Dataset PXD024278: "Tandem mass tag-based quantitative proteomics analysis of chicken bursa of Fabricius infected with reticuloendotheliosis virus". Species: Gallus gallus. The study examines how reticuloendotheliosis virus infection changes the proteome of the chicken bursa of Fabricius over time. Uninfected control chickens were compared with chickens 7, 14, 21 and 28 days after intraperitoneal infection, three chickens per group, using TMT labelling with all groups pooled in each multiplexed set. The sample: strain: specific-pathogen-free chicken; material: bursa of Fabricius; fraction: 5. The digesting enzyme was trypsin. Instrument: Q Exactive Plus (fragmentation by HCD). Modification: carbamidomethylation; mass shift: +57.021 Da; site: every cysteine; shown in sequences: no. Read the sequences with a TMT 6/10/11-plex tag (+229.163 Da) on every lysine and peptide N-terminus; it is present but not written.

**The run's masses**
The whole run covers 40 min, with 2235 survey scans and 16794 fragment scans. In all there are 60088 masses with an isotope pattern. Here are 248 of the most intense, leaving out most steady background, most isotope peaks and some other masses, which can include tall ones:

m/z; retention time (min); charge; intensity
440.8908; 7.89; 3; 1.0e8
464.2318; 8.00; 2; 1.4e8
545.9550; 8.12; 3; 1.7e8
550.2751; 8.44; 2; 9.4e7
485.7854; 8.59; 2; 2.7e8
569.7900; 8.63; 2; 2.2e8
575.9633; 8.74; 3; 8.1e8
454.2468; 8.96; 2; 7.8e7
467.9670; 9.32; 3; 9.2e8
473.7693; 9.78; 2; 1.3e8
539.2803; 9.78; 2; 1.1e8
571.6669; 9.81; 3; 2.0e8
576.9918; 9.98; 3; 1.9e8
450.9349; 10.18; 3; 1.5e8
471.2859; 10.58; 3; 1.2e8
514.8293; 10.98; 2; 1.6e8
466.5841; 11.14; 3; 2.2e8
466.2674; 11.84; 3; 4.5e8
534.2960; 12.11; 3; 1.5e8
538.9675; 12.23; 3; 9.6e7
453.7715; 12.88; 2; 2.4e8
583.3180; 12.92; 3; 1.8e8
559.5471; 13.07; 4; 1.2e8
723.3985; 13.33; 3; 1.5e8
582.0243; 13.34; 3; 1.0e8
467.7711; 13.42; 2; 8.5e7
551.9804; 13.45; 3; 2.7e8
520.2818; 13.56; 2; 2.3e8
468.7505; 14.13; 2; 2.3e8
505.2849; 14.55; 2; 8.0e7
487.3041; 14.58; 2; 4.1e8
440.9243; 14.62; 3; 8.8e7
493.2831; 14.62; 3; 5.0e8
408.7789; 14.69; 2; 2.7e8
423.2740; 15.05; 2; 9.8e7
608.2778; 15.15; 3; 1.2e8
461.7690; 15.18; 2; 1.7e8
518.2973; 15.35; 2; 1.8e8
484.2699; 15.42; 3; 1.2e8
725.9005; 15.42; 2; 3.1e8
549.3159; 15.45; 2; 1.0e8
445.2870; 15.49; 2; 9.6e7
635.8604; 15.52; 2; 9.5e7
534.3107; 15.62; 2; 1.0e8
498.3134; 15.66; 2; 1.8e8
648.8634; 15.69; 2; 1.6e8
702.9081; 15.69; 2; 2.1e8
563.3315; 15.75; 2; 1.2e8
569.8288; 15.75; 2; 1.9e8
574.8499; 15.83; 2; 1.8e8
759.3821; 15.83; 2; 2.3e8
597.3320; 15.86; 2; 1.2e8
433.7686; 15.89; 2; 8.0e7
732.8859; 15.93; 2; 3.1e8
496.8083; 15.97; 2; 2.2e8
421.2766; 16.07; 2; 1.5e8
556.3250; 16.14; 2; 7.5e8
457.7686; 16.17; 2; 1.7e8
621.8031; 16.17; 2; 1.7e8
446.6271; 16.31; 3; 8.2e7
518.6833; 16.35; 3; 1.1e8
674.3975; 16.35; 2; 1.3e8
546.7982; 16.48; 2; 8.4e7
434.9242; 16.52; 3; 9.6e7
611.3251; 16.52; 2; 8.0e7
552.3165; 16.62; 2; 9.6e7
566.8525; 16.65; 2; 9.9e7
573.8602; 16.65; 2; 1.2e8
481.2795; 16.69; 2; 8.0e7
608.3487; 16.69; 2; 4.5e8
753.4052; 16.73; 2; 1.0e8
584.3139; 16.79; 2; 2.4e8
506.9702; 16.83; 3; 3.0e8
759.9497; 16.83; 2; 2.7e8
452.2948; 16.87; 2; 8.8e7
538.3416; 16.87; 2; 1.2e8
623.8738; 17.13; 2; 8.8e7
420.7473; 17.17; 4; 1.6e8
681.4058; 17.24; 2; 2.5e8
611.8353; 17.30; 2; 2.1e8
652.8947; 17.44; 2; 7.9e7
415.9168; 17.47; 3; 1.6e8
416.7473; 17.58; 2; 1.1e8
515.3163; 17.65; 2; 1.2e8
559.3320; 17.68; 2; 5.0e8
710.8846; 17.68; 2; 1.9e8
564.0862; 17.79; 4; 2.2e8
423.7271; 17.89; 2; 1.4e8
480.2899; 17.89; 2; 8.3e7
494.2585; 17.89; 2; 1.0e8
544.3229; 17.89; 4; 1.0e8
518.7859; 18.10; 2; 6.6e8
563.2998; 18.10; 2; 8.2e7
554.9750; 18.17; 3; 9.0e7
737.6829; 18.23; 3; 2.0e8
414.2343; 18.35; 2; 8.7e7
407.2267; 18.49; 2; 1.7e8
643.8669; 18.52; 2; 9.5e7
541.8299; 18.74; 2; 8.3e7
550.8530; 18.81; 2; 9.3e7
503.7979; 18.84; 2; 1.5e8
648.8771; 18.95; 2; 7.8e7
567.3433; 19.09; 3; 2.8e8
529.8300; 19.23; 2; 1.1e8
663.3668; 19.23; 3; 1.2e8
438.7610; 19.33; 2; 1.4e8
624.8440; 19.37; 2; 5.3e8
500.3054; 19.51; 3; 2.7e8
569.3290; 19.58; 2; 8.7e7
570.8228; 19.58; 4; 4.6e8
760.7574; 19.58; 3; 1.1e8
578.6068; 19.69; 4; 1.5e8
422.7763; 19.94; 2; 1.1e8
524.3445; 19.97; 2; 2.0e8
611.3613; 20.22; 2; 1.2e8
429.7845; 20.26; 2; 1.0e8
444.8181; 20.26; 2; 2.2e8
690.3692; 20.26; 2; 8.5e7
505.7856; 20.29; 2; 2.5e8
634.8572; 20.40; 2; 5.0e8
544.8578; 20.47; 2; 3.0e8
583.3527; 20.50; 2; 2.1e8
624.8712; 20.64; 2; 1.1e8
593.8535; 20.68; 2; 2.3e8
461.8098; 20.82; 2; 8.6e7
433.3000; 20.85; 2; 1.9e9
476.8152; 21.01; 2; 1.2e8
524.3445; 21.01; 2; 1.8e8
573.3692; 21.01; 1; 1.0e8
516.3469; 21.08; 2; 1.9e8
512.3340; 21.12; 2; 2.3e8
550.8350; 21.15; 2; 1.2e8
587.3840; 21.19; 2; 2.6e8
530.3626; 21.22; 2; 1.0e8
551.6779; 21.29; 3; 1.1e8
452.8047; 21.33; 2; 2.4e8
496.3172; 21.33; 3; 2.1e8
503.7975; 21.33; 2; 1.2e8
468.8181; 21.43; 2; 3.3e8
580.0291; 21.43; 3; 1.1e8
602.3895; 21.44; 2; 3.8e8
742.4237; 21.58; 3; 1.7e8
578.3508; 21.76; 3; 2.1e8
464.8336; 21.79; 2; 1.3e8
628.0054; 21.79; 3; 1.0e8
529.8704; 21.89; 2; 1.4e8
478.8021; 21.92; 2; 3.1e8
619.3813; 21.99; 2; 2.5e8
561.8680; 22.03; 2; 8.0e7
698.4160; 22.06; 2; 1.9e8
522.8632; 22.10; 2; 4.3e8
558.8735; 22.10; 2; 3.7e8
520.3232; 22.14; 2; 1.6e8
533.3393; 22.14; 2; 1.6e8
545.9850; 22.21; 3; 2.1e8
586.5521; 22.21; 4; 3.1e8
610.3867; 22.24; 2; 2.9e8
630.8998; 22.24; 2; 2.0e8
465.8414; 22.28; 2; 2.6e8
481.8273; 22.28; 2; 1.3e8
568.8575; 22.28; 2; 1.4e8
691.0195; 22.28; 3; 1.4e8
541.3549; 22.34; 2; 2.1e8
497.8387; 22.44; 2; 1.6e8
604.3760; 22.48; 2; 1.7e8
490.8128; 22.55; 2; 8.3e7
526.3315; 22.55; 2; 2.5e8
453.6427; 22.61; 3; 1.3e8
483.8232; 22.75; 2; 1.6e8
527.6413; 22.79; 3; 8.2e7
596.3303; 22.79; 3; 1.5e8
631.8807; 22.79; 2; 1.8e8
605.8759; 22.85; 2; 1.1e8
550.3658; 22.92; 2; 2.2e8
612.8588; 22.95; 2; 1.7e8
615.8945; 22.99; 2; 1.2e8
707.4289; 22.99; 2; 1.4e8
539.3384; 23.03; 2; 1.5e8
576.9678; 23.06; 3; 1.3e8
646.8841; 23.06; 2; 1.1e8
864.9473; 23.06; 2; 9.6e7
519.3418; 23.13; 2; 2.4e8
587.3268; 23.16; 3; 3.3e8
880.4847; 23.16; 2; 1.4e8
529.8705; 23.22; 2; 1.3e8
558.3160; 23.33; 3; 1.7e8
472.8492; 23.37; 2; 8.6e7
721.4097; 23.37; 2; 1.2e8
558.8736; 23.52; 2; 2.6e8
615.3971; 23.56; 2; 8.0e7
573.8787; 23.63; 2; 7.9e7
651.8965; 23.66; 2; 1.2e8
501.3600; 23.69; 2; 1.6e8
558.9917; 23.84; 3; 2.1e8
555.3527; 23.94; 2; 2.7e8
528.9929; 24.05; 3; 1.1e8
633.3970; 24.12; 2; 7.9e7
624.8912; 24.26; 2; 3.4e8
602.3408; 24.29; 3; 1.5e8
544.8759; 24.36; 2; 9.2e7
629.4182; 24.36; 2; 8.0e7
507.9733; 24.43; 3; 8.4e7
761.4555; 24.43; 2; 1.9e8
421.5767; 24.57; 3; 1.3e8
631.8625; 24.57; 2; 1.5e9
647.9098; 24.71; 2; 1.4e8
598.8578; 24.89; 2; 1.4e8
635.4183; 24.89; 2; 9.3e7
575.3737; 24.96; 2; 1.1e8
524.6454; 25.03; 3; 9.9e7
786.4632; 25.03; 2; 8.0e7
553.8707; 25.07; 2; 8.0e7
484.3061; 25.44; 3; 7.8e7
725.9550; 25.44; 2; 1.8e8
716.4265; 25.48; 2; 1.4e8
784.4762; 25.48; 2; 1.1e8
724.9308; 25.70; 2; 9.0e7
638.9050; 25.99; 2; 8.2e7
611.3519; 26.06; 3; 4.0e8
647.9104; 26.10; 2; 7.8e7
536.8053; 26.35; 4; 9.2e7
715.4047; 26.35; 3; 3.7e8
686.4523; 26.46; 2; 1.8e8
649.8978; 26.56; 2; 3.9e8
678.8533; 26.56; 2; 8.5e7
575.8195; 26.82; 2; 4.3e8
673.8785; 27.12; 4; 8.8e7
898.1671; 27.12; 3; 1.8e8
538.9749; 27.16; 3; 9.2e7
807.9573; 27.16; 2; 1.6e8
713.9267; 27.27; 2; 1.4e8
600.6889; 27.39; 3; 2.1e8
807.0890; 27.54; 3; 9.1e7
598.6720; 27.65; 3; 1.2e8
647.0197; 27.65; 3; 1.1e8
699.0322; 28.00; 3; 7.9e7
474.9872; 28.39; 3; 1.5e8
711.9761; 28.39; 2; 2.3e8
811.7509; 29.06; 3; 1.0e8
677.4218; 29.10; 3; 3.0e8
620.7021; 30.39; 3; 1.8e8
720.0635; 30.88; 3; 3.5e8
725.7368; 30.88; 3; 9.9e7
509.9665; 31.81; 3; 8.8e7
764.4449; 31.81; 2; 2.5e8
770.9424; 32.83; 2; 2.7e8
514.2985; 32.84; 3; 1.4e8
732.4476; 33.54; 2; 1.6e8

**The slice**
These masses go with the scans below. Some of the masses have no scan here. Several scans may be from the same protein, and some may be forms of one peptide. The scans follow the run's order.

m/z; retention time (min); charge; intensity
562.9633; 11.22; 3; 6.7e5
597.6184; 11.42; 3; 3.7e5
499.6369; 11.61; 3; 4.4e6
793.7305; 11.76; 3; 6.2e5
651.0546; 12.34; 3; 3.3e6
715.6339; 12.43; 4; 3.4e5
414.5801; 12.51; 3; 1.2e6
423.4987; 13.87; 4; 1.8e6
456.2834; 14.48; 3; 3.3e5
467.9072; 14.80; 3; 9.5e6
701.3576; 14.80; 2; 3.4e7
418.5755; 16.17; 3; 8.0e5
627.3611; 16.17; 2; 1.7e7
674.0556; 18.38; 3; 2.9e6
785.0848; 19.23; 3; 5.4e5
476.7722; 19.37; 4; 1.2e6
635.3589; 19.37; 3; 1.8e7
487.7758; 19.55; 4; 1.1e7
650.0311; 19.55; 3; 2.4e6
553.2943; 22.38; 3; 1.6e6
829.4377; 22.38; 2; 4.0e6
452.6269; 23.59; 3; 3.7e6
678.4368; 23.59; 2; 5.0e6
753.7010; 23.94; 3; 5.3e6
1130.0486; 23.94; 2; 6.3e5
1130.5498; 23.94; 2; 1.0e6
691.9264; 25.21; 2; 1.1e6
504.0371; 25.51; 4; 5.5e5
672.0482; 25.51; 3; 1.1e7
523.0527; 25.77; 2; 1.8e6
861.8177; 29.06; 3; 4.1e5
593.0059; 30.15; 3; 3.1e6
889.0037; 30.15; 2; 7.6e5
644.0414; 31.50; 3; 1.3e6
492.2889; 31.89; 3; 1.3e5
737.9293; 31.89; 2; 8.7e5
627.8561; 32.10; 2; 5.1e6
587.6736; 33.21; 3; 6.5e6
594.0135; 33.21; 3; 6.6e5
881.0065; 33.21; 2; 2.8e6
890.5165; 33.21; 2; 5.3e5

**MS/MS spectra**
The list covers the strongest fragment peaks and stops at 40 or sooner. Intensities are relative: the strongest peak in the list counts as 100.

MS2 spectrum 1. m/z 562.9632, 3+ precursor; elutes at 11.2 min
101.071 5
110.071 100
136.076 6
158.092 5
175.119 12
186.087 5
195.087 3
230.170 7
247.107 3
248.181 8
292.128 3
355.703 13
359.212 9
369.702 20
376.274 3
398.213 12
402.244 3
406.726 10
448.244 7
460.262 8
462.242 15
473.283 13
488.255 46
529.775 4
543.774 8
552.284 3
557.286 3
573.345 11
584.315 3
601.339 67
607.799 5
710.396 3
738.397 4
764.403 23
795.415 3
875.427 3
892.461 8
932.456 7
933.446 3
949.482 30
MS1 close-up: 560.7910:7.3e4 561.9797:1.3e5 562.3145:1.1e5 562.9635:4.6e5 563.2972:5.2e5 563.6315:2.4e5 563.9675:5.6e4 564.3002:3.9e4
Putative peptide: EELHGQYQAQVR - confident, 99%
From: Golgin A2 (GOLGA2, A0A8V1AJE2)
Annotation:
101.071,imm Q
110.071,imm H
136.076,imm Y
158.092,y1-NH3
175.119,y1
186.087,int GQ
195.087,int HG
230.170,intact tag
292.128,int QY
359.212,b1
369.702,b4(2+)
398.213,b5(2+)
402.244,y3
460.262,a2
462.242,b6(2+)
473.283,y4
488.255,b2
543.774,b7(2+)
557.286,prec-NH3(3+)
573.345,a3
584.315,y5-NH3
601.339,b3
607.799,b8(2+)
738.397,b4
764.403,y6
795.415,b5
875.427,y7-NH3
892.461,y7
932.456,y8-NH3
949.482,y8

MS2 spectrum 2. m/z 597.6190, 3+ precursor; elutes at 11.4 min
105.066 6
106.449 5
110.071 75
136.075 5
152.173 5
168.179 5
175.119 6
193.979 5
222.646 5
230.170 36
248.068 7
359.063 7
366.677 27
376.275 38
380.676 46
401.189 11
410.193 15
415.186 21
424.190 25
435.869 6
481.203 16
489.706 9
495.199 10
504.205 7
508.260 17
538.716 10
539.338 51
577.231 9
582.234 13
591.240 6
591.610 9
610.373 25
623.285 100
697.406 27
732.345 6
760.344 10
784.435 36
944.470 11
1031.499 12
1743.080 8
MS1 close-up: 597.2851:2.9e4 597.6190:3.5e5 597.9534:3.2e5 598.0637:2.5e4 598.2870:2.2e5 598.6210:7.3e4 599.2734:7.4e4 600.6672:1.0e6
Putative peptide: YDDHSCSSAYK - confident, 99%
From: Zinc finger AN1-type containing 2A (ZFAND2A, A0A8V0YZ88)
Annotation:
110.071,imm H
136.075,imm Y
230.170,intact tag
248.068,int SC
376.275,y1
380.676,b4(2+)
415.186,b5-H2O(2+)
424.190,b5(2+)
495.199,b6-H2O(2+)
504.205,b6(2+)
508.260,b2
538.716,b7-H2O(2+)
539.338,y2
582.234,b8-H2O(2+)
591.240,b8(2+)
591.610,prec-H2O(3+)
610.373,y3
623.285,b3
697.406,y4
732.345,a4
760.344,b4
784.435,y5
944.470,y6
1031.499,y7

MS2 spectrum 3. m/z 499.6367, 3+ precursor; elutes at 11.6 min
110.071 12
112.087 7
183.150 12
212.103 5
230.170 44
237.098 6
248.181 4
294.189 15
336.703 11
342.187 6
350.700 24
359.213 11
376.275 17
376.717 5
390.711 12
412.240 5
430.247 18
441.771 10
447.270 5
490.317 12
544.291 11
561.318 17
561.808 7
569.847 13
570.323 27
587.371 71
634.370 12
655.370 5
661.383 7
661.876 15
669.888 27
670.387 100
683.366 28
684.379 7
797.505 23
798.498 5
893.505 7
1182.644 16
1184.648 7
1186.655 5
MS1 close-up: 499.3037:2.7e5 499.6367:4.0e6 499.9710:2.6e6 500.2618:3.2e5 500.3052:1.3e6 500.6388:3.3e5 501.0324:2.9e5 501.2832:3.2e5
Putative peptide: EANRPLPNK - confident, 99%
From: Polypeptide N-acetylgalactosaminyltransferase (GALNT7, A0A3Q2U9V6)
Annotation:
112.087,imm R-NH3
212.103,int PN
230.170,intact tag
294.189,y3(2+)
342.187,b4-NH3(2+)
350.700,b4(2+)
359.213,b1
376.275,y1
390.711,b5-NH3(2+)
412.240,b2-H2O
430.247,b2
490.317,y2
544.291,b3
561.318,b8(2+)
569.847,y8(2+)
587.371,y3
683.366,b4-NH3
797.505,y5
893.505,b6-NH3

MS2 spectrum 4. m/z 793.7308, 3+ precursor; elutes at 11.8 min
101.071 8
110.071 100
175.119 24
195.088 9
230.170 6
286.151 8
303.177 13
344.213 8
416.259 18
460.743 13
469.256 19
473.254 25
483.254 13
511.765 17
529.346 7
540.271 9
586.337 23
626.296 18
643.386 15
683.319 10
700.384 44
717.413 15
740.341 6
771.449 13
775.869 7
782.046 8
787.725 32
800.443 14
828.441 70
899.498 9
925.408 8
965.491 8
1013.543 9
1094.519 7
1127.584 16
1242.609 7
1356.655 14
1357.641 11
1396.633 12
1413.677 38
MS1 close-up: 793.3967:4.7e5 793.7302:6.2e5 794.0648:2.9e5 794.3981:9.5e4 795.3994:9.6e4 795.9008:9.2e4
Putative peptide: NELNQHGGGDNNQQNIIQR selected as M+1 - confident, 99%
From: Polypeptide N-acetylgalactosaminyltransferase (GALNT7, A0A3Q2U9V6)
Annotation:
101.071,imm Q
110.071,imm H
175.119,y1
195.088,int HG
230.170,intact tag
286.151,y2-NH3
303.177,y2
344.213,b1
416.259,y3
473.254,b2
483.254,b6(2+)
511.765,b7(2+)
529.346,y4
540.271,b8(2+)
586.337,b3
626.296,b10(2+)
643.386,y5
683.319,b11(2+)
700.384,b4
740.341,b12(2+)
771.449,y6
775.869,y14(2+)
787.725,prec-NH3(3+)
800.443,a5
828.441,b5
899.498,y7
925.408,b15(2+)
965.491,b6
1013.543,y8
1127.584,y9
1242.609,y10
1356.655,y12
1396.633,y13-NH3
1413.677,y13

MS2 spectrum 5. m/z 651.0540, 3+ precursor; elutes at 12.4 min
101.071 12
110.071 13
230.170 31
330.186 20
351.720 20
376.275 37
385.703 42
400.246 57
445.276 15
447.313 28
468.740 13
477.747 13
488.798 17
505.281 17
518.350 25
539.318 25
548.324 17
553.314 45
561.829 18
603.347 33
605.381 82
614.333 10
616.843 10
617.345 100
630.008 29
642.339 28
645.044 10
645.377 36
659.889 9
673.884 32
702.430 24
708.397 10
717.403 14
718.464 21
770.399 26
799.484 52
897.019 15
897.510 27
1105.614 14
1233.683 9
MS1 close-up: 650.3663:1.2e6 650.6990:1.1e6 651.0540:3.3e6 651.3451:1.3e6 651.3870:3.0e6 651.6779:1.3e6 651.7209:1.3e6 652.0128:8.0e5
Putative peptide: KSSQSEQISAAK - confident, 99%
From: Telomere-associated protein RIF1 (RIF1, E1C2U2)
Annotation:
101.071,imm Q
230.170,intact tag
376.275,y1
445.276,b4(2+)
447.313,y2
488.798,b5(2+)
518.350,y3
553.314,b6(2+)
605.381,y4
617.345,b7(2+)
645.044,prec-H2O(3+)
645.377,prec-NH3(3+)
673.884,b8(2+)
708.397,b9-H2O(2+)
717.403,b9(2+)
718.464,y5
1105.614,b6
1233.683,b7
Apparently also in the isolation window: STSHQPSPVPPTQK, 3+, precursor 650.37. Ions: b3 505.281, b4 642.339, y4 702.430, b5 770.399, y5 799.484

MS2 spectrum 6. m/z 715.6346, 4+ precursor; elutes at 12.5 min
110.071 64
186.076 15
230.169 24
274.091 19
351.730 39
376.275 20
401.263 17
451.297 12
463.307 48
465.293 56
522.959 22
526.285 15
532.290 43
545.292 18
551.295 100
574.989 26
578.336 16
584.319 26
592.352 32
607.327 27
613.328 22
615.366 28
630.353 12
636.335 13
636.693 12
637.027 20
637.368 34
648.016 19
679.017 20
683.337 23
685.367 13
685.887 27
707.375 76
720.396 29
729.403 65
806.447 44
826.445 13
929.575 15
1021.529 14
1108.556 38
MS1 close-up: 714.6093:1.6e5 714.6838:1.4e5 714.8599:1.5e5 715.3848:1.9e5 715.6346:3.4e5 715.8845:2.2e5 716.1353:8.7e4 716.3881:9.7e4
Putative peptide: KDVQPESQSHGVSSQVDESK selected as M+1 - confident, 99%
From: Telomere-associated protein RIF1 (RIF1, E1C2U2)
Annotation:
110.071,imm H
230.169,intact tag
351.730,b2(2+)
376.275,y1
401.263,b3(2+)
463.307,y2
465.293,b4(2+)
532.290,b10(3+)
551.295,b11(3+)
578.336,b6(2+)
584.319,b12(3+)
592.352,y3
613.328,b13(3+)
685.887,b8(2+)
707.375,y4
720.396,b9-H2O(2+)
729.403,b9(2+)
806.447,y5
826.445,b11(2+)
929.575,b4
1021.529,y7
1108.556,y8

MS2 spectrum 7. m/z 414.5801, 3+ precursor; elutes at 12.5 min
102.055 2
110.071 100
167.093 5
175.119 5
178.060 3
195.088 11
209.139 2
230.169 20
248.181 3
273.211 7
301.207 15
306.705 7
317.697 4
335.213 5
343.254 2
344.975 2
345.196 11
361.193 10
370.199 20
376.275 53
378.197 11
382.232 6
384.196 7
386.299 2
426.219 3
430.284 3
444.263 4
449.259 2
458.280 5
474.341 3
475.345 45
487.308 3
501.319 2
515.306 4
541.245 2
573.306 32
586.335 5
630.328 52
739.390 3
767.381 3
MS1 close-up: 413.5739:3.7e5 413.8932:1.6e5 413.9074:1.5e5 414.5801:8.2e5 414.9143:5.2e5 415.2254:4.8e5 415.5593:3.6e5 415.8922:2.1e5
Putative peptide: DIN[Deamidated]GHVK - confident, 99%
From: Telomere-associated protein RIF1 (RIF1, E1C2U2)
Annotation:
110.071,imm H
167.093,int GH-CO
195.088,int GH
230.169,intact tag
306.705,y3(2+)
335.213,y4(2+)
345.196,b1
376.275,y1
384.196,b5(2+)
430.284,a2
458.280,b2
475.345,y2
573.306,b3
630.328,b4
739.390,a5
767.381,b5

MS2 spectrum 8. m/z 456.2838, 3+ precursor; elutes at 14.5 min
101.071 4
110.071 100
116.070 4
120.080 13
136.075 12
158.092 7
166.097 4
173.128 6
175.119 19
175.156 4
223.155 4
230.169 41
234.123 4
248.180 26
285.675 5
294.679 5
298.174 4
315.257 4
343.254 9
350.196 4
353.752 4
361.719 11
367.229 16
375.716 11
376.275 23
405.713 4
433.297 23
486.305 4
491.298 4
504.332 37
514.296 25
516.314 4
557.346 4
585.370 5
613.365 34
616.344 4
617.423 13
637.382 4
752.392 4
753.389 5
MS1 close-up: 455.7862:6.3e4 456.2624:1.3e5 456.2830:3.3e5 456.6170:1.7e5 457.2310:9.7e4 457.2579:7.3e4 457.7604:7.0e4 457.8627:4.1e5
Putative peptide: HFVHLAGK - confident, 99%
From: Glucocorticoid modulatory element binding protein 1 (GMEB1, A0A8V0YTN1)
Annotation:
110.071,imm H
120.080,imm F
230.169,intact tag
367.229,b1
375.716,b4(2+)
376.275,y1
433.297,y2
486.305,a2
504.332,y3
514.296,b2
585.370,a3
613.365,b3
617.423,y4

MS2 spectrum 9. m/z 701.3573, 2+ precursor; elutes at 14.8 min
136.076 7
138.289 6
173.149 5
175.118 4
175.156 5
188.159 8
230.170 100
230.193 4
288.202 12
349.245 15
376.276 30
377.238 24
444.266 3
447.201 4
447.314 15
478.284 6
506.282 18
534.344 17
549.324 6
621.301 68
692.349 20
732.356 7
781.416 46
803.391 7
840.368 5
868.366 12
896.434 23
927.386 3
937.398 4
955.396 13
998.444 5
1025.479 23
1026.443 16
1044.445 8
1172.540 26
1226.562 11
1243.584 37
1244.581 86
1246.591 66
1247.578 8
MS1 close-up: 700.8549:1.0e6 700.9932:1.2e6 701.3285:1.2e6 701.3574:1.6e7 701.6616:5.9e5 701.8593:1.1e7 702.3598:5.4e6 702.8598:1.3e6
Putative peptide: FEDCSSAK - confident, 99%
From: ATP-dependent RNA helicase DHX15 (RCJMB04_24b10, Q5F3A9)
Annotation:
230.170,intact tag
349.245,a1
376.276,y1
377.238,b1
447.314,y2
478.284,a2
506.282,b2
534.344,y3
621.301,b3
692.349,prec-H2O(2+)
781.416,y5
868.366,b5
896.434,y6
937.398,b6-H2O
955.396,b6
998.444,a7
1025.479,y7
1026.443,b7

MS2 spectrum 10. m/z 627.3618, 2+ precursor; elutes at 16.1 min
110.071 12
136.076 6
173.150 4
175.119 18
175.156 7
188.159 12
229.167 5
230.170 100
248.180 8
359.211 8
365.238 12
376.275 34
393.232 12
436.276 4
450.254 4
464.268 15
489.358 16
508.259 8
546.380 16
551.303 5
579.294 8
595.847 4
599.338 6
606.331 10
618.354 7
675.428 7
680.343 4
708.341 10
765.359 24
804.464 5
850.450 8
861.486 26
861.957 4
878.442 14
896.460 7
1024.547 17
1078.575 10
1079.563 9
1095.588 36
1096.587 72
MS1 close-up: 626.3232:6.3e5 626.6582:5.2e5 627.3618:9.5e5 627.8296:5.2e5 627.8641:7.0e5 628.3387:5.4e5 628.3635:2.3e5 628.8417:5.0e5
Putative peptide: YGEEGLK - confident, 99%
From: DnaJ heat shock protein family (Hsp40) member B1 (DNAJB1, A0A3Q2UAA1)
Annotation:
136.076,imm Y
230.170,intact tag
365.238,a1
376.275,y1
393.232,b1
450.254,b2
489.358,y2
546.380,y3
551.303,a3
579.294,b3
618.354,prec-H2O(2+)
675.428,y4
680.343,a4
708.341,b4
765.359,b5
804.464,y5
850.450,a6
861.486,y6
878.442,b6

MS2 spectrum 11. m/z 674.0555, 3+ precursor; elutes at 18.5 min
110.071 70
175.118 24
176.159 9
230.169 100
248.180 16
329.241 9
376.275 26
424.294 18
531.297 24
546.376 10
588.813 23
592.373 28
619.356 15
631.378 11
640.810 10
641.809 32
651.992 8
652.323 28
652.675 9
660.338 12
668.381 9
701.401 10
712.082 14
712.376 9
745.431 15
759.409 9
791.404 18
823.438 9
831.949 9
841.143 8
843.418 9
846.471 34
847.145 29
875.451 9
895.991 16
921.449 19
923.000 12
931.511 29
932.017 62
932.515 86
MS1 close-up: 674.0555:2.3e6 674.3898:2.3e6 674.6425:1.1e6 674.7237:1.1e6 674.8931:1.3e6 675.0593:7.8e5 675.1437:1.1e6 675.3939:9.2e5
Putative peptide: VSDEVLKGDENK - confident, 99%
From: Telomere-associated protein RIF1 (RIF1, E1C2U2)
Annotation:
230.169,intact tag
329.241,b1
376.275,y1
531.297,b3
619.356,y3
631.378,y7(2+)
660.338,b4
668.381,prec-NH3(3+)
701.401,b9(2+)
745.431,y9(2+)
759.409,b5
791.404,y5
846.471,y11(2+)

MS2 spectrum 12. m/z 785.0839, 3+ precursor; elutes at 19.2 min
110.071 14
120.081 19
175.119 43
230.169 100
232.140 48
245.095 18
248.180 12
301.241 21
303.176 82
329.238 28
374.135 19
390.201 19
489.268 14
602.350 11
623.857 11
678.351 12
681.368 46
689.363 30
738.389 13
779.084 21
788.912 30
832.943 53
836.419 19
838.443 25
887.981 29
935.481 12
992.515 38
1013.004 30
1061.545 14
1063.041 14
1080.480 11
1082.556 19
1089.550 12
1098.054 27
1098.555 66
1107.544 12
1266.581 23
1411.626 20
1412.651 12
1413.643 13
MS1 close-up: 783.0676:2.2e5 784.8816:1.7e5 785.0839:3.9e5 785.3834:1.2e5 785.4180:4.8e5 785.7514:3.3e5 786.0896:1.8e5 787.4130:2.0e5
Putative peptide: VSSADKAEDNTVVFAEGR - confident, 99%
From: Crystallin beta-gamma domain containing 1 (AIM1, A0A8V0YIE7)
Annotation:
120.081,imm F
175.119,y1
230.169,intact tag
232.140,y2
301.241,a1
329.238,b1
623.857,b8(2+)
678.351,y6
681.368,b9(2+)
689.363,b5
738.389,b10(2+)
779.084,prec-H2O(3+)
788.912,b11(2+)
832.943,y13(2+)
838.443,b12(2+)
887.981,b13(2+)
992.515,y9
1013.004,y17(2+)
1061.545,b16(2+)
1107.544,y10

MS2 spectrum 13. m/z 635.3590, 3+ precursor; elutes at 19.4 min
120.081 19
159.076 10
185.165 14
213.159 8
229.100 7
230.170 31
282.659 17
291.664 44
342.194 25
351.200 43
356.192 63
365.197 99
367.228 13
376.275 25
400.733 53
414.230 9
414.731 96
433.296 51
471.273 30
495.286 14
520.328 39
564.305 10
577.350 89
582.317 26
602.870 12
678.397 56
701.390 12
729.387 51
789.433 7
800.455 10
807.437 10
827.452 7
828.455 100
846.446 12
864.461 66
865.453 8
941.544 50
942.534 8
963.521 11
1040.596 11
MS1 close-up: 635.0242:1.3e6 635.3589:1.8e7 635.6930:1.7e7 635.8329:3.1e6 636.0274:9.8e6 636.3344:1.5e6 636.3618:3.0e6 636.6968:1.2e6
Putative peptide: HQSFVLVGETGSGK - confident, 99%
From: ATP-dependent RNA helicase DHX15 (RCJMB04_24b10, Q5F3A9)
Annotation:
120.081,imm F
159.076,int TG
185.165,int VL-CO
213.159,int VL
230.170,intact tag
282.659,b3-H2O(2+)
291.664,b3(2+)
356.192,b4-H2O(2+)
365.197,b4(2+)
367.228,b1
376.275,y1
414.731,b5(2+)
433.296,y2
471.273,b6(2+)
495.286,b2
520.328,y3
564.305,b3-H2O
577.350,y4
582.317,b3
678.397,y5
701.390,a4
729.387,b4
789.433,y6-H2O
800.455,a5
807.437,y6
828.455,b5
846.446,y7-H2O
864.461,y7
941.544,b6
963.521,y8

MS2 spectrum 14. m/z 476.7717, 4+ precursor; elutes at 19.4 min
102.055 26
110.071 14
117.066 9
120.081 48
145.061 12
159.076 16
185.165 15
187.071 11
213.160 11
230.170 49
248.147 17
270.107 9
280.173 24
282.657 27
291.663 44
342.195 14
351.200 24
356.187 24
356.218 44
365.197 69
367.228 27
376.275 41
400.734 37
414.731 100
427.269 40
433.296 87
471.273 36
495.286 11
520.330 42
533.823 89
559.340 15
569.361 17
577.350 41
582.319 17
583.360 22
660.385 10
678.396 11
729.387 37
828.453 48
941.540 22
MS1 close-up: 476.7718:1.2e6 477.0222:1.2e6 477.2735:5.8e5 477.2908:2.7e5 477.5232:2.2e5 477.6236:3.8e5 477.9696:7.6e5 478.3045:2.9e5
Same neutral mass as scan 13, at another charge and at about the same time. Recurring here: scan 13's b5(2+), b6, b6(2+), y1, y2, y3, y4 and y5.
Putative peptide: HQSFVLVGETGSGK - confident, 99%
From: ATP-dependent RNA helicase DHX15 (RCJMB04_24b10, Q5F3A9)
Annotation:
102.055,imm E
110.071,imm H
117.066,int GS-CO
120.081,imm F
145.061,int GS
159.076,int TG
185.165,int VL-CO
187.071,int GE
213.160,int VL
230.170,intact tag
248.147,b2(2+)
280.173,y4-H2O(2+)
282.657,b3-H2O(2+)
291.663,b3(2+)
365.197,b4(2+)
367.228,b1
376.275,y1
414.731,b5(2+)
433.296,y2
471.273,b6(2+)
495.286,b2
520.330,y3
559.340,y4-H2O
577.350,y4
582.319,b3
660.385,y5-H2O
678.396,y5
729.387,b4
828.453,b5
941.540,b6

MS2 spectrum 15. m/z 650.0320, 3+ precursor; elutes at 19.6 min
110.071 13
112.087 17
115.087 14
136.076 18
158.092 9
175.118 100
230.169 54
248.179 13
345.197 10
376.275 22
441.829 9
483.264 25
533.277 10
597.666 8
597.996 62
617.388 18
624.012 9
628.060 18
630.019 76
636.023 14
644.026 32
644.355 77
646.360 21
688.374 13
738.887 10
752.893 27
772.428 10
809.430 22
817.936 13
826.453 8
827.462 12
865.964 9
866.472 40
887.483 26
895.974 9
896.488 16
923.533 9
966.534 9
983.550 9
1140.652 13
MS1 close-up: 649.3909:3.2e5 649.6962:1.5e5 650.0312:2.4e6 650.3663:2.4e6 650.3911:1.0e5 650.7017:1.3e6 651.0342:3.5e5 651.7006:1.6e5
Putative peptide: DTSLYRPALEELRR - confident, 99%
From: 26S proteasome non-ATPase regulatory subunit 2 (PSMD2, A0A8V0YQY8)
Annotation:
112.087,imm R-NH3
136.076,imm Y
158.092,y1-NH3
175.118,y1
230.169,intact tag
345.197,b1
483.264,b6(2+)
533.277,b3
644.026,prec-H2O(3+)
644.355,prec-NH3(3+)
646.360,b4
688.374,b10(2+)
752.893,b11(2+)
809.430,b5
887.483,b13(2+)
966.534,y8-NH3
983.550,y8

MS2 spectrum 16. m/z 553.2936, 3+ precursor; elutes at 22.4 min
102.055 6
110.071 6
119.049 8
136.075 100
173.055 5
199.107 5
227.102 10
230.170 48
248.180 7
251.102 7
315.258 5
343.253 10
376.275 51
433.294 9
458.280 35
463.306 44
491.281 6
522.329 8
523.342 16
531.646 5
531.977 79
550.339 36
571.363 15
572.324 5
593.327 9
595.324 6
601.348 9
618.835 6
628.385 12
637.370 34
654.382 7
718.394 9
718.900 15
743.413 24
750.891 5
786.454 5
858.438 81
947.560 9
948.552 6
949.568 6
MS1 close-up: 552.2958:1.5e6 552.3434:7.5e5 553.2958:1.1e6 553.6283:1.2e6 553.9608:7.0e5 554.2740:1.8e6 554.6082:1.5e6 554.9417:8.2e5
Putative peptide: LDLGDDYSSSK - confident, 99%
From: ATP-dependent RNA helicase DHX15 (RCJMB04_24b10, Q5F3A9)
Annotation:
136.075,imm Y
173.055,int GD
230.170,intact tag
251.102,int YS
315.258,a1
343.253,b1
376.275,y1
458.280,b2
463.306,y2
550.339,y3
571.363,b3
628.385,b4
637.370,y4
743.413,b5
858.438,b6

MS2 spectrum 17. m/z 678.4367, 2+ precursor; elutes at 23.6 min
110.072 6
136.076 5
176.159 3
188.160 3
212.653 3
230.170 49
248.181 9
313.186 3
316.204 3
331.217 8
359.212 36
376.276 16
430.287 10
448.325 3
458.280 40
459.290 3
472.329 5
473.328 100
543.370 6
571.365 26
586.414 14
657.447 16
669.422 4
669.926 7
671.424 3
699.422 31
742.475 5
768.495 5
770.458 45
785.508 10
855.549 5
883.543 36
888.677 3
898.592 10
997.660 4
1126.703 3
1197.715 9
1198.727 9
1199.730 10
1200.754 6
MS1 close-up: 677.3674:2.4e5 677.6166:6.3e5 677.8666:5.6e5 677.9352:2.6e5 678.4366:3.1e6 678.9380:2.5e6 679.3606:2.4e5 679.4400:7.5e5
Putative peptide: LDLAQLPK - doubtful, 30% / LDALQLPK - doubtful, 10%
Two adjacent residues could be the other way round.
Annotation for the first candidate:
230.170,intact tag
313.186,int LAQ
376.276,y1
430.287,a2
458.280,b2
473.328,y2
543.370,a3
571.365,b3
586.414,y3
669.926,prec-NH3(2+)
770.458,b5
785.508,y5
855.549,a6
883.543,b6
898.592,y6

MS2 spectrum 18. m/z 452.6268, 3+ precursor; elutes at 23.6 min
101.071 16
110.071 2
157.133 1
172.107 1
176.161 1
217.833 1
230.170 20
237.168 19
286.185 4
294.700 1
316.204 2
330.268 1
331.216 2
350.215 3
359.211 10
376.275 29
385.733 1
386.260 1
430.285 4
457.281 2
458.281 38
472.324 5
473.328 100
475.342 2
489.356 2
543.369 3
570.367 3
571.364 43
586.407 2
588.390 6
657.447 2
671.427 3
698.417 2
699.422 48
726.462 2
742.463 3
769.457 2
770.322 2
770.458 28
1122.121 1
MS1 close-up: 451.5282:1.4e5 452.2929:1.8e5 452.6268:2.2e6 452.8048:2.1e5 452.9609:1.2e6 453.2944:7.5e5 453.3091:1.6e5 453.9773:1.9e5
Putative peptide: LDLAQLPK - doubtful, 30% / LDALQLPK - doubtful, 20%
Two adjacent residues could be the other way round.
Annotation for the first candidate:
101.071,imm Q
230.170,intact tag
237.168,y2(2+)
376.275,y1
430.285,a2
458.281,b2
473.328,y2
543.369,a3
571.364,b3
586.407,y3
742.463,a5
770.458,b5

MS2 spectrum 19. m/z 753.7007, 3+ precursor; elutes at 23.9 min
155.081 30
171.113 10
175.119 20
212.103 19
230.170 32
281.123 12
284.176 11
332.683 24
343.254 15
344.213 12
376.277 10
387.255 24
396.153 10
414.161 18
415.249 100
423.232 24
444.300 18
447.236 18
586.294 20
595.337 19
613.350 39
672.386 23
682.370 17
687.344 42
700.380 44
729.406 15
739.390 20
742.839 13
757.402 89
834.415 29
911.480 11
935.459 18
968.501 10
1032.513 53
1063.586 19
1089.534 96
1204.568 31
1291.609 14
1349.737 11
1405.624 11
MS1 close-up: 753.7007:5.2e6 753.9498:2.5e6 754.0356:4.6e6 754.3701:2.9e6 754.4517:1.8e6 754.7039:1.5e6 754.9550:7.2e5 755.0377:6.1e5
Putative peptide: GGAPTSGPGGSN[Deamidated]GPTFTYTFR - confident, 99%
From: DnaJ heat shock protein family (Hsp40) member B1 (DNAJB1, A0A3Q2UAA1)
Annotation:
155.081,int GP
175.119,y1
212.103,int GPG
230.170,intact tag
344.213,b2
387.255,a3
414.161,int PGGSN[Deamidated]
415.249,b3
423.232,y3
586.294,y4
595.337,b5-H2O
613.350,b5
672.386,a6
682.370,b6-H2O
687.344,y5
700.380,b6
729.406,a7
739.390,b7-H2O
742.839,y14-H2O(2+)
757.402,b7
834.415,y6
911.480,b9
935.459,y7
968.501,b10
1032.513,y8
1089.534,y9
1204.568,y10
1405.624,y13

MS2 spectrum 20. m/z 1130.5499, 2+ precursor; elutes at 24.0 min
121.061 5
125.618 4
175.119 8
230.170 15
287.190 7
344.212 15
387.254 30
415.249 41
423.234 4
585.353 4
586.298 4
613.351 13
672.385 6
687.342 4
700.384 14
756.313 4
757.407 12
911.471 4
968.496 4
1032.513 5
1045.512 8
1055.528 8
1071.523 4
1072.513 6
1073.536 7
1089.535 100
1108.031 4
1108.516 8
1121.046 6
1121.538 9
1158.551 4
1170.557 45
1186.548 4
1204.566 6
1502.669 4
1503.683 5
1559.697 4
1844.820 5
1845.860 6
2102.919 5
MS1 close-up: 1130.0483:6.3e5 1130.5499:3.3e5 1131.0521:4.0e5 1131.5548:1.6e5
Putative peptide: GGAPTSGPGGSN[Deamidated]GPTFTYTFR selected as M+1 - fairly confident, 90%
From: DnaJ heat shock protein family (Hsp40) member B1 (DNAJB1, A0A3Q2UAA1)
Annotation:
175.119,y1
230.170,intact tag
287.190,b1
344.212,b2
387.254,a3
415.249,b3
423.234,y3
585.353,a5
586.298,y4
613.351,b5
672.385,a6
687.342,y5
700.384,b6
757.407,b7
911.471,b9
968.496,b10
1032.513,y8
1055.528,b11
1071.523,y9-H2O
1072.513,y9-NH3
1089.535,y9
1121.046,prec-H2O(2+)
1121.538,prec-NH3(2+)
1170.557,b12
1186.548,y10-H2O
1204.566,y10
1502.669,y14
1503.683,y14 isotope
1559.697,y15
1844.820,y18

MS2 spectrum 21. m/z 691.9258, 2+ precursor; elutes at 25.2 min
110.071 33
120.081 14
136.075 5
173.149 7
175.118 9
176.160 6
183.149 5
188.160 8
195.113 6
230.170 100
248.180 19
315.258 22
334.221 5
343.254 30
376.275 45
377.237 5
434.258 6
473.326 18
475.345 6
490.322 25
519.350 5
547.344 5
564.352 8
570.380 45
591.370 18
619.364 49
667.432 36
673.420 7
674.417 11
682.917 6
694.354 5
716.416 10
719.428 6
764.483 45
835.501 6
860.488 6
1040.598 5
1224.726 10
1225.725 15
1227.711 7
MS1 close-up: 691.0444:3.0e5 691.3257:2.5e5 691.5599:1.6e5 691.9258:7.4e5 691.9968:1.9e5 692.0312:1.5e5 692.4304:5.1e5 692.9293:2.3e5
Putative peptide: IFEPPPPK - confident, 99%
From: ATP-dependent RNA helicase DHX15 (RCJMB04_24b10, Q5F3A9)
Annotation:
120.081,imm F
195.113,int PP
230.170,intact tag
315.258,a1
334.221,y4(2+)
343.254,b1
376.275,y1
473.326,y2
490.322,b2
570.380,y3
591.370,a3
619.364,b3
667.432,y4
682.917,prec-H2O(2+)
716.416,b4
764.483,y5
1040.598,y7

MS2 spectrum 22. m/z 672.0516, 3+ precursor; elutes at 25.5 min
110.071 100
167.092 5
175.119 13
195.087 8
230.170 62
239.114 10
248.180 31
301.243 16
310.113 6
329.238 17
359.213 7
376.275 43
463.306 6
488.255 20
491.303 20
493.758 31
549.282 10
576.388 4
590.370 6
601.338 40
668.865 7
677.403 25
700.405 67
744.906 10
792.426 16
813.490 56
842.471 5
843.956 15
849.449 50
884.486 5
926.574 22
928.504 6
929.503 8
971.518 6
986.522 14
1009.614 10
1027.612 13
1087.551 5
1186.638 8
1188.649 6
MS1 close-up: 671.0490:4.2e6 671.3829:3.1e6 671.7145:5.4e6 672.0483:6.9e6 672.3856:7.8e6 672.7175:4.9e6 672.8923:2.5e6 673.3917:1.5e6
Putative peptide: EELVLLTHGDSVDK selected as M+1 - fairly confident, 90%
From: GMP synthase [glutamine-hydrolyzing] (GMPS, F1NAQ8)
Annotation:
110.071,imm H
167.092,int HG-CO
195.087,int HG
230.170,intact tag
239.114,int TH
310.113,int HGD
359.213,b1
376.275,y1
488.255,b2
491.303,y2
493.758,y7(2+)
590.370,y3
601.338,b3
668.865,b10(2+)
677.403,y4
700.405,b4
792.426,y5
813.490,b5
849.449,y6
926.574,b6
1009.614,b7-H2O
1027.612,b7
1087.551,y8

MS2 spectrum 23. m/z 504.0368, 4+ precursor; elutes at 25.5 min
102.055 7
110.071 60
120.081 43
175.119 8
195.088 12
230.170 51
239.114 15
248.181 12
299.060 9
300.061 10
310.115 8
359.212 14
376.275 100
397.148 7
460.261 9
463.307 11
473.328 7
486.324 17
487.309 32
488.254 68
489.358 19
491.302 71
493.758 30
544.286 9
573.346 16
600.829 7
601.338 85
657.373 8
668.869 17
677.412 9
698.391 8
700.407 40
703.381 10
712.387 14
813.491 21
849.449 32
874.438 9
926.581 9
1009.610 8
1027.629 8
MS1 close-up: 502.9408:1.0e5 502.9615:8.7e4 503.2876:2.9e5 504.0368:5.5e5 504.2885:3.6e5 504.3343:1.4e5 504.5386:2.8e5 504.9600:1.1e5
Putative peptide: EELVLLTHGDSVDK - confident, 99%
From: GMP synthase [glutamine-hydrolyzing] (GMPS, F1NAQ8)
Annotation:
102.055,imm E
110.071,imm H
195.088,int HG
230.170,intact tag
239.114,int TH
310.115,int HGD
359.212,b1
376.275,y1
397.148,int HGDS
460.261,a2
488.254,b2
491.302,y2
493.758,y7(2+)
544.286,y8(2+)
573.346,a3
600.829,y9(2+)
601.338,b3
657.373,y10(2+)
668.869,b10(2+)
677.412,y4
698.391,y11-NH3(2+)
700.407,b4
703.381,b11-H2O(2+)
712.387,b11(2+)
813.491,b5
849.449,y6
926.581,b6
1009.610,b7-H2O
1027.629,b7

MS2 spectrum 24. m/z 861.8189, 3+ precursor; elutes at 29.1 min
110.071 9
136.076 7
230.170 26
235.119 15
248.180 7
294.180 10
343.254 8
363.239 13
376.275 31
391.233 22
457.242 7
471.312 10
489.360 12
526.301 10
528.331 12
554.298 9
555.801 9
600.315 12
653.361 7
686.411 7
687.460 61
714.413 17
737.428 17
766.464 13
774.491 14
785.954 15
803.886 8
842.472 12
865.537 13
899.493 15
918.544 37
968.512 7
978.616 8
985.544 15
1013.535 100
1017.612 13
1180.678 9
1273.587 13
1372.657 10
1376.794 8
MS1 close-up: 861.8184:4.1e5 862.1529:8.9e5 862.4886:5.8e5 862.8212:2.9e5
Putative peptide: LQGWQGNPPPVYVGSSPTLK - confident, 99%
From: Polypeptide N-acetylgalactosaminyltransferase (GALNT7, A0A3Q2U9V6)
Annotation:
136.076,imm Y
230.170,intact tag
294.180,int PPV
343.254,b1
376.275,y1
391.233,int PPPV
457.242,int PPVY
471.312,b2
489.360,y2
528.331,b3
554.298,int PPPVY
653.361,int PPPVYV
687.460,y4
714.413,b4
737.428,y12(2+)
774.491,y5
785.954,y13(2+)
842.472,b5
899.493,b6
918.544,y7
985.544,a7
1013.535,b7
1017.612,y8
1180.678,y9
1376.794,y11

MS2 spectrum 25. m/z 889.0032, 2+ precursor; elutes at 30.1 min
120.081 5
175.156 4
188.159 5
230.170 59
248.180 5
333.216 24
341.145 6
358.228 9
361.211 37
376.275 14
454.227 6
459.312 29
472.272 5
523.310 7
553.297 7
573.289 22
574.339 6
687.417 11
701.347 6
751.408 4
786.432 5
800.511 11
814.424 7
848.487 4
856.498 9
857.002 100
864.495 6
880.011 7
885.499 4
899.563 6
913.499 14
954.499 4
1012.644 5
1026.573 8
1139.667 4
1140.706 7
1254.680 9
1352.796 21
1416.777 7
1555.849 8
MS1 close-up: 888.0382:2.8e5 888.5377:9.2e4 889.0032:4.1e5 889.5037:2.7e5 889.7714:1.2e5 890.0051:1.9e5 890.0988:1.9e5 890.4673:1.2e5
Putative peptide: MPDQLVILDM[Oxidation]K - confident, 99%
From: Transmembrane p24 trafficking protein 10 (TMED10, F1NA76)
Annotation:
230.170,intact tag
333.216,a1
341.145,int PDQ
361.211,b1
376.275,y1
454.227,int PDQL
459.312,y2-CH4SO
523.310,y2
553.297,int PDQLV
573.289,b3
574.339,y3-CH4SO
687.417,y4-CH4SO
701.347,b4
751.408,y4
786.432,a5
800.511,y5-CH4SO
814.424,b5
857.002,prec-CH4SO(2+)
864.495,y5
880.011,prec-H2O(2+)
885.499,a6
913.499,b6
1026.573,b7
1139.667,b8
1254.680,b9
1352.796,y10-CH4SO
1416.777,y10

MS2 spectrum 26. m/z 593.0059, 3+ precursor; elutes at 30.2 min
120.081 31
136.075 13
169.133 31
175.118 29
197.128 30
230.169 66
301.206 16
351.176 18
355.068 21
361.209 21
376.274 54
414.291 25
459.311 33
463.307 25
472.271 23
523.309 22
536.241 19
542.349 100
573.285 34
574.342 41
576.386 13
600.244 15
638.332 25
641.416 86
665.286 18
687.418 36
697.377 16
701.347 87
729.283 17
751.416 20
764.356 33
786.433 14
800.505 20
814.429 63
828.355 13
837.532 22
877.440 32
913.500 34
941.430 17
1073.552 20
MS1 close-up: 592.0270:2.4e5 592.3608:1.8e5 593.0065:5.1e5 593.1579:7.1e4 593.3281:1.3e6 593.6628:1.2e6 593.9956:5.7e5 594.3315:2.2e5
The same neutral mass as scan 25, in a different charge state and at about the same time. The peaks in common include scan 25's b1, b3, b4, b5, b6, y1, y2 and y4.
Putative peptide: MPDQLVILDM[Oxidation]K - confident, 99%
From: Transmembrane p24 trafficking protein 10 (TMED10, F1NA76)
Annotation:
230.169,intact tag
361.209,b1
376.274,y1
459.311,y2-CH4SO
523.309,y2
573.285,b3
638.332,y3
687.418,y4-CH4SO
701.347,b4
751.416,y4
786.433,a5
800.505,y5-CH4SO
814.429,b5
913.500,b6

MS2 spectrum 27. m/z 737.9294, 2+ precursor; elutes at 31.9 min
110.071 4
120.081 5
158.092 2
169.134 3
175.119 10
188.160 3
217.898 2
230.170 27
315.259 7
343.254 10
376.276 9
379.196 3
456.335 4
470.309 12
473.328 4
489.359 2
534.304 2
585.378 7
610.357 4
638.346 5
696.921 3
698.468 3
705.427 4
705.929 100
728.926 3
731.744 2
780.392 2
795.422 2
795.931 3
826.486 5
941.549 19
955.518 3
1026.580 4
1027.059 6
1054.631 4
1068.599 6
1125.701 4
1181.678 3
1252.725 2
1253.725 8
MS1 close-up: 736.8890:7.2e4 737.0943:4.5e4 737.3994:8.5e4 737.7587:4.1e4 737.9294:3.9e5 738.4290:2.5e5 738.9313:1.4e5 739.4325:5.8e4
Putative peptide: LLELQDLVM[Oxidation]R - confident, 99%
From: Golgin A2 (GOLGA2, A0A8V1AJE2)
Annotation:
158.092,y1-NH3
175.119,y1
230.170,intact tag
315.259,a1
343.254,b1
456.335,b2
470.309,y4-CH4SO
534.304,y4
585.378,b3
698.468,b4
705.929,prec-CH4SO(2+)
728.926,prec-H2O(2+)
941.549,b6
955.518,y8-CH4SO
1054.631,b7
1068.599,y9-CH4SO

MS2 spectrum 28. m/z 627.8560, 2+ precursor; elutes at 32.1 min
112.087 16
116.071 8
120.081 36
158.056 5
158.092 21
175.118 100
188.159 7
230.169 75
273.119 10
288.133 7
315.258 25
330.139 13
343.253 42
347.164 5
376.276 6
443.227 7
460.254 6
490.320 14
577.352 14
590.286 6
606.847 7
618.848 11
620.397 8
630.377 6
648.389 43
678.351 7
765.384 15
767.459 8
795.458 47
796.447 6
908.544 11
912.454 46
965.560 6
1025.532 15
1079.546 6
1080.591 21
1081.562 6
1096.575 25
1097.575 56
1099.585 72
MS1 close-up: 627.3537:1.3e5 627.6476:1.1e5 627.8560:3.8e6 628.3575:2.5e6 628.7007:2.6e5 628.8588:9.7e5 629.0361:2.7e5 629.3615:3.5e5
Putative peptide: LFSAFLGDR - confident, 99%
From: glutathione transferase (LOC107050492, A0A8V1AI83)
Annotation:
112.087,imm R-NH3
120.081,imm F
158.092,y1-NH3
175.118,y1
230.169,intact tag
273.119,y2-NH3
315.258,a1
330.139,y3-NH3
343.253,b1
347.164,y3
443.227,y4-NH3
460.254,y4
490.320,b2
577.352,b3
590.286,y5-NH3
618.848,prec-H2O(2+)
620.397,a4
630.377,b4-H2O
648.389,b4
678.351,y6
765.384,y7
767.459,a5
795.458,b5
908.544,b6
912.454,y8
965.560,b7
1080.591,b8

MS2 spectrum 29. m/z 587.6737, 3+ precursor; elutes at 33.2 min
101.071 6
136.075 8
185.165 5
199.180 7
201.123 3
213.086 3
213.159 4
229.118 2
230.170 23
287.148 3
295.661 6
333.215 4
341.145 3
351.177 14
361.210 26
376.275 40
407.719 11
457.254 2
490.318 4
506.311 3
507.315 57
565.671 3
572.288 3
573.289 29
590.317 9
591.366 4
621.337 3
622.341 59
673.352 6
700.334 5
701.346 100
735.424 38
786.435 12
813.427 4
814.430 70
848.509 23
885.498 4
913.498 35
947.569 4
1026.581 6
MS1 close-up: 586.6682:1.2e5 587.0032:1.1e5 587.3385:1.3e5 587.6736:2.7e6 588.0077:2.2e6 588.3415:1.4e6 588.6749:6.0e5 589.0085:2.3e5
Against scan 25, this peptide measures about 15.99 Da lighter. Shared peaks include scan 25's b1, b3, b4, b5, b6, b7 and y1. Moved by the same mass: that scan's y2 to 507.315, y4 to 735.424, y5 to 848.509.
Putative peptide: MPDQLVILDMK - confident, 99%
From: Transmembrane p24 trafficking protein 10 (TMED10, F1NA76)
Annotation:
101.071,imm Q
185.165,int LV-CO
201.123,int LD-CO
213.086,int PD
213.159,int LV
229.118,int LD
230.170,intact tag
333.215,a1
341.145,int PDQ
361.210,b1
376.275,y1
507.315,y2
573.289,b3
622.341,y3
673.352,a4
701.346,b4
735.424,y4
786.435,a5
814.430,b5
848.509,y5
885.498,a6
913.498,b6
947.569,y6
1026.581,b7

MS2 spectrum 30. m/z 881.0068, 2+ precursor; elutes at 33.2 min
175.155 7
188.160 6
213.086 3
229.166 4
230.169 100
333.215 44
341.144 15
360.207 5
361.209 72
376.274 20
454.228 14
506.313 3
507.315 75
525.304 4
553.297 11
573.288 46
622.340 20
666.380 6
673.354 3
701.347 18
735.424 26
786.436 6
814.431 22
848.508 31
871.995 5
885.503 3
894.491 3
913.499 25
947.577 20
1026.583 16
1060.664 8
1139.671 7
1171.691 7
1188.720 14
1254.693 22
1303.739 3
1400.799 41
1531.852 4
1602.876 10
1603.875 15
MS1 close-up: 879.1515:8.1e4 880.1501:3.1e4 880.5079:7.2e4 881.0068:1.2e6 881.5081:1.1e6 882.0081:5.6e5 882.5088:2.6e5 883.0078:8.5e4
Same neutral mass as scan 29, in a different charge state and at about the same time. The peaks in common include scan 29's b6, b7, y1, y2, y3, y4, y5 and y6.
Putative peptide: MPDQLVILDMK - confident, 99%
From: Transmembrane p24 trafficking protein 10 (TMED10, F1NA76)
Annotation:
213.086,int PD
230.169,intact tag
333.215,a1
341.144,int PDQ
361.209,b1
376.274,y1
454.228,int PDQL
507.315,y2
553.297,int PDQLV
573.288,b3
622.340,y3
666.380,int PDQLVI
673.354,a4
701.347,b4
735.424,y4
786.436,a5
814.431,b5
848.508,y5
871.995,prec-H2O(2+)
885.503,a6
913.499,b6
947.577,y6
1026.583,b7
1060.664,y7
1139.671,b8
1171.691,y8-NH3
1188.720,y8
1254.693,b9
1303.739,y9
1400.799,y10

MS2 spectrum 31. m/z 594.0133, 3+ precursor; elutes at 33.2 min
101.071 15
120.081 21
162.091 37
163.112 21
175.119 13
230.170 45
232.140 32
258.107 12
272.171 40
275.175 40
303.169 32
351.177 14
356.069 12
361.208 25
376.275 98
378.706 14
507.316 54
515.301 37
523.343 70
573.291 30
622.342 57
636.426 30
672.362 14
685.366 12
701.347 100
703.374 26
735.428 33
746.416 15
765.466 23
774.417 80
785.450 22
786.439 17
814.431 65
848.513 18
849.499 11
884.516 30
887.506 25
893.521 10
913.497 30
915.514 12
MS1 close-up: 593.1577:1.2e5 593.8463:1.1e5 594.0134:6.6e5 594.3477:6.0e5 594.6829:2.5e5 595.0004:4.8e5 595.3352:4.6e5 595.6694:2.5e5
Putative peptide: MPDQLVILDM[Oxidation]K selected as M+3 - fairly confident, 90%
From: Transmembrane p24 trafficking protein 10 (TMED10, F1NA76)
Annotation:
101.071,imm Q
230.170,intact tag
361.208,b1
376.275,y1
573.291,b3
701.347,b4
786.439,a5
814.431,b5
913.497,b6

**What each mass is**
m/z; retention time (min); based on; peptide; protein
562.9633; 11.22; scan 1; EELHGQYQAQVR; GOLGA2
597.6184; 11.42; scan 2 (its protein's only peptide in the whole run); YDDHSCSSAYK; ZFAND2A (rests on one peptide)
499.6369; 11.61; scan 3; EANRPLPNK; GALNT7
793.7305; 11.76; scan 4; NELNQHGGGDNNQQNIIQR selected as M+1; GALNT7
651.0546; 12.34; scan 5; KSSQSEQISAAK; RIF1
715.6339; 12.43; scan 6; KDVQPESQSHGVSSQVDESK selected as M+1; RIF1
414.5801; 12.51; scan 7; DIN[Deamidated]GHVK; RIF1
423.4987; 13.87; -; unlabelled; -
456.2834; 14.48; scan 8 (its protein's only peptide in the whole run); HFVHLAGK; GMEB1 (rests on one peptide)
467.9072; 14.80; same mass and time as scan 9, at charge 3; FEDCSSAK; ATP-dependent RNA helicase DHX15 (Q5F3A9)
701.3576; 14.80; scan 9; FEDCSSAK; ATP-dependent RNA helicase DHX15 (Q5F3A9)
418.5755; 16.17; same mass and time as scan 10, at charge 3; YGEEGLK; DNAJB1
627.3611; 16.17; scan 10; YGEEGLK; DNAJB1
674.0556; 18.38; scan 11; VSDEVLKGDENK; RIF1
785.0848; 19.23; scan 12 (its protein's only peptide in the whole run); VSSADKAEDNTVVFAEGR; AIM1 (rests on one peptide)
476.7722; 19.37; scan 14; HQSFVLVGETGSGK; ATP-dependent RNA helicase DHX15 (Q5F3A9)
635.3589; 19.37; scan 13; HQSFVLVGETGSGK; ATP-dependent RNA helicase DHX15 (Q5F3A9)
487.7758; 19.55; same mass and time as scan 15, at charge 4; DTSLYRPALEELRR; PSMD2
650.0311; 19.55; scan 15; DTSLYRPALEELRR; PSMD2
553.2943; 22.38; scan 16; LDLGDDYSSSK; ATP-dependent RNA helicase DHX15 (Q5F3A9)
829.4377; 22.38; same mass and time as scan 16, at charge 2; LDLGDDYSSSK; ATP-dependent RNA helicase DHX15 (Q5F3A9)
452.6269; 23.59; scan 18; LDLAQLPK (only a guess); -
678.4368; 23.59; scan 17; LDLAQLPK (only a guess); -
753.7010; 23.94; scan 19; GGAPTSGPGGSN[Deamidated]GPTFTYTFR; DNAJB1
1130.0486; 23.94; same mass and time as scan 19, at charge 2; GGAPTSGPGGSN[Deamidated]GPTFTYTFR; DNAJB1
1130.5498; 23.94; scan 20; GGAPTSGPGGSN[Deamidated]GPTFTYTFR selected as M+1; DNAJB1
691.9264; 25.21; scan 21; IFEPPPPK; ATP-dependent RNA helicase DHX15 (Q5F3A9)
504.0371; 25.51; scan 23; EELVLLTHGDSVDK; GMPS
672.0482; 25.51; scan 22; EELVLLTHGDSVDK selected as M+1; GMPS
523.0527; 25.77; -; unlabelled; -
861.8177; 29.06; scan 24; LQGWQGNPPPVYVGSSPTLK; GALNT7
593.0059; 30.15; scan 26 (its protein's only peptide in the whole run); MPDQLVILDM[Oxidation]K; TMED10 (rests on one peptide)
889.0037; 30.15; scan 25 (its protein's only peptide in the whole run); MPDQLVILDM[Oxidation]K; TMED10 (rests on one peptide)
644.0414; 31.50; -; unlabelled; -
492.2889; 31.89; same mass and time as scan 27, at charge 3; LLELQDLVM[Oxidation]R; GOLGA2
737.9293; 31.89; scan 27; LLELQDLVM[Oxidation]R; GOLGA2
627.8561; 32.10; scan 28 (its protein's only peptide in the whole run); LFSAFLGDR; glutathione transferase (A0A8V1AI83) (rests on one peptide)
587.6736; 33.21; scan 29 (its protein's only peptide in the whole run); MPDQLVILDMK; TMED10 (rests on one peptide)
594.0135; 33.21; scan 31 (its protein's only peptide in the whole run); MPDQLVILDM[Oxidation]K selected as M+3; TMED10 (rests on one peptide)
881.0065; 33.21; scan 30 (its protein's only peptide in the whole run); MPDQLVILDMK; TMED10 (rests on one peptide)
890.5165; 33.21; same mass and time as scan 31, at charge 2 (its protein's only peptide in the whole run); MPDQLVILDM[Oxidation]K selected as M+3; TMED10 (rests on one peptide)

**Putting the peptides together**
- Scans 1 and 27: 2 peptides of Golgin A2 (GOLGA2, A0A8V1AJE2). These scans cover residues 509-520 and 914-923 of its 1050 residues.
- Scans 3, 4 and 24: 3 peptides of Polypeptide N-acetylgalactosaminyltransferase (GALNT7, A0A3Q2U9V6). These scans cover residues 44-52, 89-107 and 441-460 of its 654 residues.
- Scans 5, 6, 7 and 11: 4 peptides of Telomere-associated protein RIF1 (RIF1, E1C2U2). These scans cover residues 505-511, 1297-1308, 1606-1625 and 1698-1709 of its 2326 residues.
- Scans 9, 13, 14, 16 and 21: 4 peptides of ATP-dependent RNA helicase DHX15 (RCJMB04_24b10, Q5F3A9). These scans cover residues 7-17, 120-133, 190-197 and 367-374 of its 762 residues.
- Scans 10, 19 and 20: 2 peptides of DnaJ heat shock protein family (Hsp40) member B1 (DNAJB1, A0A3Q2UAA1). These scans cover residues 67-94 of its 338 residues.